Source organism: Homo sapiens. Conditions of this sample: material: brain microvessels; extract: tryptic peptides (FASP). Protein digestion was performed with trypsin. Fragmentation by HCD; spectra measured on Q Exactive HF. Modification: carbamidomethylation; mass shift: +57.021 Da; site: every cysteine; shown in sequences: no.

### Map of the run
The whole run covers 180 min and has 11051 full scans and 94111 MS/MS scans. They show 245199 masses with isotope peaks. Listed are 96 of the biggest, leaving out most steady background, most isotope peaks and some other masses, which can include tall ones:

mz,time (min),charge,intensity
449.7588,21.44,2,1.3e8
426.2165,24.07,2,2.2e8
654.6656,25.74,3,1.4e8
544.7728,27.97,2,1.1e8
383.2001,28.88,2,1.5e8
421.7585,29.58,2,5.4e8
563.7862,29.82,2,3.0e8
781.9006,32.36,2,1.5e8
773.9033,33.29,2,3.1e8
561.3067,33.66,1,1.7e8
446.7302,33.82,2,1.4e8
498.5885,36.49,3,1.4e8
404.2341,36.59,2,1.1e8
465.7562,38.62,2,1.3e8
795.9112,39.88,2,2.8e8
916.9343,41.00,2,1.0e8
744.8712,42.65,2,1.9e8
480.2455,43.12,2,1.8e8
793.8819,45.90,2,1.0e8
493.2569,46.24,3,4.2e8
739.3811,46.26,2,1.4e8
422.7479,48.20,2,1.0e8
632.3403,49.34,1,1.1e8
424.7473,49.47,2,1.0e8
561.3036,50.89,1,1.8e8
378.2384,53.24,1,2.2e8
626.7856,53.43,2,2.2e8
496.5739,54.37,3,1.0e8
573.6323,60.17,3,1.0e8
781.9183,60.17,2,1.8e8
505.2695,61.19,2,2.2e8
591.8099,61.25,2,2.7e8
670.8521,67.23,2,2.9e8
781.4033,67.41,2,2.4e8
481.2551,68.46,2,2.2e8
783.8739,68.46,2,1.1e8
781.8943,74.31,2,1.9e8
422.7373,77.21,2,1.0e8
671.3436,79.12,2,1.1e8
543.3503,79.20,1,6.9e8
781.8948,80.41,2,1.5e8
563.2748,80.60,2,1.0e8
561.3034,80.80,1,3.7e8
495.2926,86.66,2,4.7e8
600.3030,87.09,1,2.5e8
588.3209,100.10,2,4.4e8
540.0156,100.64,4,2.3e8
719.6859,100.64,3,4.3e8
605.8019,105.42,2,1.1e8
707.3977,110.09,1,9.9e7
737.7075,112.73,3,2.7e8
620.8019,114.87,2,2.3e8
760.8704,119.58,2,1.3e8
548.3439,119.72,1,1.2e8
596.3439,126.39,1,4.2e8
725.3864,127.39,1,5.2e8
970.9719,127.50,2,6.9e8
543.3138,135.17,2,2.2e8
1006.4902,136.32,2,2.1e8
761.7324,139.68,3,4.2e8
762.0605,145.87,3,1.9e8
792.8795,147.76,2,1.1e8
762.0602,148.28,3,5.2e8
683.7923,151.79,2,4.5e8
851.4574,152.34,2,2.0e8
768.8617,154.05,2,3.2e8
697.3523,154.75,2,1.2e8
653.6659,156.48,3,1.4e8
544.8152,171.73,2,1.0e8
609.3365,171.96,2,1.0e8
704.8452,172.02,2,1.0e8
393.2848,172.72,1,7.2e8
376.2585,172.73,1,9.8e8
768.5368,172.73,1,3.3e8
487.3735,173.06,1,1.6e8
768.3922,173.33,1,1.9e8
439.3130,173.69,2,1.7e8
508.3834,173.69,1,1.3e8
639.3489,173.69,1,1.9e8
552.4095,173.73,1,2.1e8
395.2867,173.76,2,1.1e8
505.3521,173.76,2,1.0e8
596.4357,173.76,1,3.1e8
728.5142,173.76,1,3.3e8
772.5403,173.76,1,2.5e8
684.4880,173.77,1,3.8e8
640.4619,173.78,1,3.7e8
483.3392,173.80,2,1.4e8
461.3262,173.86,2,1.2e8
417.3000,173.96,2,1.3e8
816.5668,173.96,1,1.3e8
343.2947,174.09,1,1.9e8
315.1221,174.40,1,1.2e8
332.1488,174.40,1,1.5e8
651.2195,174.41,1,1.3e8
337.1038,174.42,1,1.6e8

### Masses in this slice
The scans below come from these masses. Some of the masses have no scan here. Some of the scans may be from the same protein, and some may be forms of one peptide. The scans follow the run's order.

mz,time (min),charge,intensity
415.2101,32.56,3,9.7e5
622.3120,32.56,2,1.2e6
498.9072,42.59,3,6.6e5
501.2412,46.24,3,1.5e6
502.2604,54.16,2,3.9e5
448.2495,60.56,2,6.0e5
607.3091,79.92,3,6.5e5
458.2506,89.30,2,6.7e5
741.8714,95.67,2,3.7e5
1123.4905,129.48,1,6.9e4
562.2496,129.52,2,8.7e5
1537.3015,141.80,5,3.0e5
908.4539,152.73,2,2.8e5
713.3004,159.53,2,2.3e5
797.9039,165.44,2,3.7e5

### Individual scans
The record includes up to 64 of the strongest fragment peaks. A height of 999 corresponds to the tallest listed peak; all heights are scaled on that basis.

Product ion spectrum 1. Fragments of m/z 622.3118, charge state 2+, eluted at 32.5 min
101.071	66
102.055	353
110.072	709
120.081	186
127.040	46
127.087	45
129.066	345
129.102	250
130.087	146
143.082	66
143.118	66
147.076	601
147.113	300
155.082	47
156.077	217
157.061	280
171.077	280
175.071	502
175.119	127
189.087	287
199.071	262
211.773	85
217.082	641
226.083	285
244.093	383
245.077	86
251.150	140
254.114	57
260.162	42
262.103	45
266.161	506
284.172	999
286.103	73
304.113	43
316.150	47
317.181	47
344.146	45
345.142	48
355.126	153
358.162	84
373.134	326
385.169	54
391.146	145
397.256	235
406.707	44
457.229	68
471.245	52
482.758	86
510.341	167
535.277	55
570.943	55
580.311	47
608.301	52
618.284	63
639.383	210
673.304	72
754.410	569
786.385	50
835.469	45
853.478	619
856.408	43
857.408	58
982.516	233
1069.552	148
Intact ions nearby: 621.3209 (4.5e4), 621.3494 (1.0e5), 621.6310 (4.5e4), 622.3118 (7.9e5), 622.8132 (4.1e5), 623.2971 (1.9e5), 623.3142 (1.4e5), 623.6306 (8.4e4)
Peptide call: SSSEVDELIHK, 99%
Fragment ions:
* 284.17 = y2
* 110.07 = imm(H)
* 217.08 = int(SE)
* 853.48 = y7
* 147.08 = a2
* 754.41 = y6
* 266.16 = y2-H2O
* 175.07 = b2
* 244.09 = b3-H2O
* 102.06 = imm(E)
* 373.13 = b4-H2O
* 147.11 = y1
* 189.09 = int(SE-CO)
* 157.06 = b2-H2O
* 199.07 = int(SE-H2O)
* 129.10 = y1-H2O
* 397.26 = y3
* 982.52 = y8
* 639.38 = y5
* 510.34 = y4
* 1069.55 = y9
* 130.09 = y1-NH3
* 391.15 = b4
* 251.15 = int(IH)
* 482.76 = y8-H2O++
* 245.08 = int(DE)
* 358.16 = int(DEL)
* 286.10 = int(SSE-H2O)
* 457.23 = int(VDEL)
* 535.28 = y9++
* 471.25 = int(DELI)
* 316.15 = int(SEV)
* 344.15 = int(EVD)
* 835.47 = y7-H2O
* 262.10 = b3
* 304.11 = int(SSE)

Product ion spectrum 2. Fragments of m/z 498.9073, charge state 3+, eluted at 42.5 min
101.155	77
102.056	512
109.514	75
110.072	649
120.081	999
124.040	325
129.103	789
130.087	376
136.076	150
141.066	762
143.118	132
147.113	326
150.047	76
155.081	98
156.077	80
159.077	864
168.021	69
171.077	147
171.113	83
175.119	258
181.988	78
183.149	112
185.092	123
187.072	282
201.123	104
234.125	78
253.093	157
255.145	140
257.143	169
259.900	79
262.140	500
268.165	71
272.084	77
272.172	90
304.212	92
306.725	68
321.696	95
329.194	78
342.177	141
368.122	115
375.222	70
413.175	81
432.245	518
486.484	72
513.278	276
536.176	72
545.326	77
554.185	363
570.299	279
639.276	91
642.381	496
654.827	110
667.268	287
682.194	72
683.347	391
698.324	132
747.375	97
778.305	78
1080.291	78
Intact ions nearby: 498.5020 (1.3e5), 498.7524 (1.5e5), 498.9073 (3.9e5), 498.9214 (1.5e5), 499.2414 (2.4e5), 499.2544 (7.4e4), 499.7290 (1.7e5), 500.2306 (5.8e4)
Peptide call: GEGEDHDIPIGIDK, 99%
Fragment ions:
* 159.08 = a2
* 129.10 = y1-H2O
* 110.07 = imm(H)
* 432.25 = y4
* 102.06 = imm(E)
* 262.14 = y2
* 642.38 = y6
* 130.09 = y1-NH3
* 147.11 = y1
* 187.07 = b2
* 368.12 = int(DHD)
* 654.83 = y12++
* 321.70 = y6++
* 545.33 = y5
* 268.17 = int(PIG)
* 375.22 = y3

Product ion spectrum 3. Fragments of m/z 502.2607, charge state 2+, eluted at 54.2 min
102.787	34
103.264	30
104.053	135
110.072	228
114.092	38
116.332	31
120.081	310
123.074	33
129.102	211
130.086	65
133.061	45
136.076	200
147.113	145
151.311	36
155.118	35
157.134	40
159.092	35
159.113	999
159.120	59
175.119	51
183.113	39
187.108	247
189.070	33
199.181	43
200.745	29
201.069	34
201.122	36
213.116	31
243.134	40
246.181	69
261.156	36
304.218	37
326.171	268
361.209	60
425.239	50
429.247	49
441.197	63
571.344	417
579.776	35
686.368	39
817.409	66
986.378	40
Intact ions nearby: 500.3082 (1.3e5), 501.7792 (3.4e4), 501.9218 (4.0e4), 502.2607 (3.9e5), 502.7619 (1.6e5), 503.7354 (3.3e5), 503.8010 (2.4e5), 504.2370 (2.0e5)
Peptide call: SVMDPIDVK, 99%
Fragment ions:
* 159.11 = a2
* 571.34 = y5
* 326.17 = int(DPI)
* 187.11 = b2
* 129.10 = y1-H2O
* 147.11 = y1
* 104.05 = imm(M)
* 246.18 = y2
* 817.41 = y7
* 130.09 = y1-NH3
* 441.20 = int(DPID)
* 361.21 = y3
* 425.24 = int(PIDV)
* 686.37 = y6

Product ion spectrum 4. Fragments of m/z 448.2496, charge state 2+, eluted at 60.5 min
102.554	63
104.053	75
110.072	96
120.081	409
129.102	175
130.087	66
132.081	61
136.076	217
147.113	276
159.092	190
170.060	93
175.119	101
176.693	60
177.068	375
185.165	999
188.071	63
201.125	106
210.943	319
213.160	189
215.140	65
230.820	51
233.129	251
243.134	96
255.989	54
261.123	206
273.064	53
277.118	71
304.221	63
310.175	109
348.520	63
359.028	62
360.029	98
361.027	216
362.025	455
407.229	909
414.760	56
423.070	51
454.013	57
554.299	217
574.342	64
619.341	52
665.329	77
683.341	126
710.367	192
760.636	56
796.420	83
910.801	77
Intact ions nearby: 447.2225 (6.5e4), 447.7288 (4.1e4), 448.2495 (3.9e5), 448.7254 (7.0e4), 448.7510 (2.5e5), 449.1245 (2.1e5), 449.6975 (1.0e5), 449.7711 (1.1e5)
Peptide call: VIEFPYK, 99%
Fragment ions:
* 185.17 = a2
* 407.23 = y3
* 120.08 = imm(F)
* 147.11 = y1
* 233.13 = int(PY-CO)
* 554.30 = y4
* 136.08 = imm(Y)
* 261.12 = int(PY)
* 213.16 = b2
* 129.10 = y1-H2O
* 683.34 = y5
* 310.18 = y2
* 243.13 = int(IE)
* 796.42 = y6
* 665.33 = y5-H2O
* 277.12 = int(EF)
* 130.09 = y1-NH3
* 215.14 = int(IE-CO)

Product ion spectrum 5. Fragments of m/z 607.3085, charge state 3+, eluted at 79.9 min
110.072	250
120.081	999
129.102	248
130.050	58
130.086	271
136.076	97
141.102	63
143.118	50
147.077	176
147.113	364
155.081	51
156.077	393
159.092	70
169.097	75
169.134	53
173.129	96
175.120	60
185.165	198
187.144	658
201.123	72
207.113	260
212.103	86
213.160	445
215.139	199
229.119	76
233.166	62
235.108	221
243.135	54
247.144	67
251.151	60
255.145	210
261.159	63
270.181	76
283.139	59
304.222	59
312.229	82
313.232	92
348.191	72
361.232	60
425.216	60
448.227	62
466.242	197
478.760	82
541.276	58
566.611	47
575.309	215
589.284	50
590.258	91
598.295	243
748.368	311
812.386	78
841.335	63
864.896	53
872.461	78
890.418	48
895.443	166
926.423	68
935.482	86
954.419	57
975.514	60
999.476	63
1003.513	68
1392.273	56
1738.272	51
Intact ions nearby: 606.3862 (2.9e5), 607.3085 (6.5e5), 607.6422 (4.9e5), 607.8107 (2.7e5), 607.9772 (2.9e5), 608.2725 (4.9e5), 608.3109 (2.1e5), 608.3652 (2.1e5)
Peptide call: LHGGTPANFLDVGGGATVH, 99%
Fragment ions:
* 120.08 = imm(F)
* 156.08 = y1
* 748.37 = b8
* 110.07 = imm(H)
* 598.30 = y7
* 255.15 = y2
* 466.24 = b5
* 895.44 = b9
* 812.39 = y9
* 448.23 = b9++
* 251.15 = b2
* 283.14 = int(PAN)
* 541.28 = y6

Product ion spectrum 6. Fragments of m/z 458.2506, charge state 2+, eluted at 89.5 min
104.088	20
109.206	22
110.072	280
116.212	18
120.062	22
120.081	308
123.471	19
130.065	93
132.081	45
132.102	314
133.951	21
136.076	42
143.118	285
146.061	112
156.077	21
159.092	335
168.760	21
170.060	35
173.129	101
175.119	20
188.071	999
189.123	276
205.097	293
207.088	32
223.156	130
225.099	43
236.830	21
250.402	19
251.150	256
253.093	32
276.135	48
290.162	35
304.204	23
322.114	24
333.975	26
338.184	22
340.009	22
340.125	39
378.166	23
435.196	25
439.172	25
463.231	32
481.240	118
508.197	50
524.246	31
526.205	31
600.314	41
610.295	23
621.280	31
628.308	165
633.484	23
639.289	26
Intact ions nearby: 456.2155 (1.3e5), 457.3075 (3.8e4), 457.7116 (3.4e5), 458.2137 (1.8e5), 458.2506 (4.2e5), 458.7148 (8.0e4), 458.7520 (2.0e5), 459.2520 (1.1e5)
Peptide call: HLTEFVGL, 98%
Fragment ions:
* 132.10 = y1
* 120.08 = imm(F)
* 110.07 = imm(H)
* 189.12 = y2
* 251.15 = b2
* 628.31 = b5
* 223.16 = a2
* 481.24 = b4
* 600.31 = a5
* 463.23 = b4-H2O
* 378.17 = int(TEF)
* 610.30 = b5-H2O

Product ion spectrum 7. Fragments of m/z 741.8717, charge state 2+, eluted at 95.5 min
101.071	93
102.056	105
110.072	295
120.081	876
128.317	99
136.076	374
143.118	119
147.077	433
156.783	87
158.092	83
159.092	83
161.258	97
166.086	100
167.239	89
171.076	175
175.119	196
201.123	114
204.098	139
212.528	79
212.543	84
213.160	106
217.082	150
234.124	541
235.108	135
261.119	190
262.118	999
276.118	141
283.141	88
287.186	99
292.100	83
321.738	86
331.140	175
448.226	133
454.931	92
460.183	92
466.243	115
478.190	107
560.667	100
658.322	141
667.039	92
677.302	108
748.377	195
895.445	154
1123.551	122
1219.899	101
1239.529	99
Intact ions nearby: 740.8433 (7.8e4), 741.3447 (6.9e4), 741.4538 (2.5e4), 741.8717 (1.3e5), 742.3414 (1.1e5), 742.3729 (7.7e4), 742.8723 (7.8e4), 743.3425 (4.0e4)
Compared with scan 5, this peptide measures about 337.17 Da lighter. Recurring here: scan 5's b5, b8, b9 and b9++. Moved by the same mass: that scan's y6 to 204.10 (y3 here), y7 to 261.12 (y4 here).
Peptide call: LHGGTPANFLDVGGGA, 90%
Fragment ions:
* 120.08 = imm(F)
* 147.08 = y2
* 110.07 = imm(H)
* 748.38 = b8
* 261.12 = y4
* 895.45 = b9
* 658.32 = int(PANFLD)
* 204.10 = y3
* 448.23 = b9++
* 1123.55 = b11
* 466.24 = b5
* 283.14 = int(PAN)

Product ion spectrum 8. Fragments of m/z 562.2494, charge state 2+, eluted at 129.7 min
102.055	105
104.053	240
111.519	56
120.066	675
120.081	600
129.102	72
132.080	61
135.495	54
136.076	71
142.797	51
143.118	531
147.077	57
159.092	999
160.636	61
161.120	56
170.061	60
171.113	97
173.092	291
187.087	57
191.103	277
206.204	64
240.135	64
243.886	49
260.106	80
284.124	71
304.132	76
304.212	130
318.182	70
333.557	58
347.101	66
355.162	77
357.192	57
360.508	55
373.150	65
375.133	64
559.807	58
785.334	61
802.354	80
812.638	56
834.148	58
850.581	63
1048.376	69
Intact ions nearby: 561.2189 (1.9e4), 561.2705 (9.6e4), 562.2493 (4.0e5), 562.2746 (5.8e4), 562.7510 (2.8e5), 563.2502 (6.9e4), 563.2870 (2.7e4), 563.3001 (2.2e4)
Peptide call: GLWADCVMAT, 99%
Fragment ions:
* 159.09 = imm(W)
* 120.07 = y1
* 143.12 = a2
* 173.09 = y2-H2O
* 191.10 = y2
* 104.05 = imm(M)
* 102.06 = y1-H2O
* 171.11 = b2
* 802.35 = b7
* 260.11 = int(CV)
* 304.13 = y3-H2O
* 347.10 = int(ADC)
* 373.15 = int(WAD)
* 375.13 = int(DCV)
* 357.19 = b3

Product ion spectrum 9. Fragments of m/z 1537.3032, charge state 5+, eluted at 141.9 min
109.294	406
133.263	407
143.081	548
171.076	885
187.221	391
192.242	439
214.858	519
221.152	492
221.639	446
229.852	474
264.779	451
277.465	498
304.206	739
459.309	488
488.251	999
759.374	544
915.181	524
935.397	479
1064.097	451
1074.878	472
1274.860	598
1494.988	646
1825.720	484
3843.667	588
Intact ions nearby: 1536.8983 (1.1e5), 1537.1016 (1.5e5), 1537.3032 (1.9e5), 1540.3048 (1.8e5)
Peptide call: no reliable match

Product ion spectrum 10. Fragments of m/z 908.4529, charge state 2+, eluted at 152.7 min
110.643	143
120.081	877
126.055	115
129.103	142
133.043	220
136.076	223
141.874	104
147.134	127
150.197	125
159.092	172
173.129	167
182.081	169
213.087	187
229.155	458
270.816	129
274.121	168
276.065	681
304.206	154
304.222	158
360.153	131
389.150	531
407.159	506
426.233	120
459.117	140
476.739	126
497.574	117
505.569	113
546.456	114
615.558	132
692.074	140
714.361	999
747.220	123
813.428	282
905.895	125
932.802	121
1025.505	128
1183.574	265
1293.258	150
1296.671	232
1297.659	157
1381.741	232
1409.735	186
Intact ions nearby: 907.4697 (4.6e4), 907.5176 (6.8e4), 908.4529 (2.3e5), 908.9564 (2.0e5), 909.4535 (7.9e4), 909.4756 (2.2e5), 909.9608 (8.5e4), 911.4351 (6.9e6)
Peptide call: IMRPTDVPDTGLLCDL, 90%
Fragment ions:
* 714.36 = b6
* 389.15 = y3-H2O
* 407.16 = y3
* 813.43 = b7
* 1183.57 = b11
* 1381.74 = a13
* 1296.67 = b12
* 133.04 = imm(C(cam))
* 1409.74 = b13
* 1025.51 = b9

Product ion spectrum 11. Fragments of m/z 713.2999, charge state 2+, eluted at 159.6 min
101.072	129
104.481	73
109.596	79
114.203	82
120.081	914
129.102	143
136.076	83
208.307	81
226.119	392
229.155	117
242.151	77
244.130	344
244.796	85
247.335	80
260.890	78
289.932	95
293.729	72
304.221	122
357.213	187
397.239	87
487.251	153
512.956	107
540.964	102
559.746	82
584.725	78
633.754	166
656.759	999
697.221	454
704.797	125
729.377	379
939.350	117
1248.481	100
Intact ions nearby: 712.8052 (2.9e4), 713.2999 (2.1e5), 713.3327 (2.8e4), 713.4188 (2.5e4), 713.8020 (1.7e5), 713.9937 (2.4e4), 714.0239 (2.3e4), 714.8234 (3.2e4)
Peptide call: unidentified

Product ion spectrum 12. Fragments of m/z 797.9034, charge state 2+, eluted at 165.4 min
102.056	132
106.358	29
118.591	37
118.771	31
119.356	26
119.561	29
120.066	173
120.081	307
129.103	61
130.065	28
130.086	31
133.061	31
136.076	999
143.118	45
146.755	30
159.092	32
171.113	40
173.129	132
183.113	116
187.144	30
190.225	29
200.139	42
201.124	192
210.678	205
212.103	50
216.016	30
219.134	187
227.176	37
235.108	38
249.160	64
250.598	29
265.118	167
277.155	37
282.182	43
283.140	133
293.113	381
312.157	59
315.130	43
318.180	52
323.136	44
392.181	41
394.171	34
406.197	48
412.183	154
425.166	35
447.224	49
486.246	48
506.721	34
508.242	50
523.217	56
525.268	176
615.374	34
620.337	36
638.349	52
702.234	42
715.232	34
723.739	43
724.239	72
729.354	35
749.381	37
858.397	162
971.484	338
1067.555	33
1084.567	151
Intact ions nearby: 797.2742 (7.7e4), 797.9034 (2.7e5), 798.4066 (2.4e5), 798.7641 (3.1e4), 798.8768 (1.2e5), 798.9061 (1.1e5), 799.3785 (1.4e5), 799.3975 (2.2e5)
Peptide call: FGIEPNAELIYEVT, 99%
Fragment ions:
* 136.08 = imm(Y)
* 293.11 = int(YE)
* 971.48 = b9
* 120.08 = imm(F)
* 201.12 = y2-H2O
* 219.13 = y2
* 525.27 = int(PNAEL)
* 120.07 = y1
* 265.12 = int(YE-CO)
* 858.40 = b8
* 412.18 = int(EPNA)
* 1084.57 = b10
* 283.14 = int(PNA)
* 102.06 = y1-H2O
* 249.16 = int(IY-CO)
* 638.35 = int(PNAELI)
* 318.18 = b3
* 212.10 = int(PN)
* 447.22 = b4
* 406.20 = int(IYE)
* 143.12 = int(GI-CO)
* 315.13 = int(NAE)
* 392.18 = int(YEV)
* 171.11 = int(GI)
* 227.18 = int(LI)
* 277.16 = int(IY)
* 729.35 = b7
* 1067.56 = b10-NH3

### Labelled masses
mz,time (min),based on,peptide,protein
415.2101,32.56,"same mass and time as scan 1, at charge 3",SSSEVDELIHK,PALM
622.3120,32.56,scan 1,SSSEVDELIHK,PALM
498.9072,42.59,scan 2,GEGEDHDIPIGIDK,FKBP5
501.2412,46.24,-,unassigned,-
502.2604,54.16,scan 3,SVMDPIDVK,GPC4 (or a close relative)
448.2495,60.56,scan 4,VIEFPYK,ITGAV
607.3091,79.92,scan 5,LHGGTPANFLDVGGGATVH,SUCLA2
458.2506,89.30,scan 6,HLTEFVGL,DARS1
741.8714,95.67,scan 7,LHGGTPANFLDVGGGA,SUCLA2
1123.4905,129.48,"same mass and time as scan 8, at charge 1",GLWADCVMAT,CLDN11
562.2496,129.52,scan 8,GLWADCVMAT,CLDN11
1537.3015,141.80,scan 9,unassigned,-
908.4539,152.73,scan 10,IMRPTDVPDTGLLCDL,PPP1CB
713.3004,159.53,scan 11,unassigned,-
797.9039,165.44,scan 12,FGIEPNAELIYEVT,FKBP5

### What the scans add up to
- Scans 2 and 12: 2 peptides of Peptidyl-prolyl cis-trans isomerase FKBP5 (FKBP5, Q13451). These scans cover residues 191-204 and 233-246 of its 457 residues.
- Scans 5 and 7: 2 peptides of Succinate--CoA ligase [ADP-forming] subunit beta, mitochondrial (SUCLA2, Q9P2R7). These scans cover residues 337-355 of its 463 residues.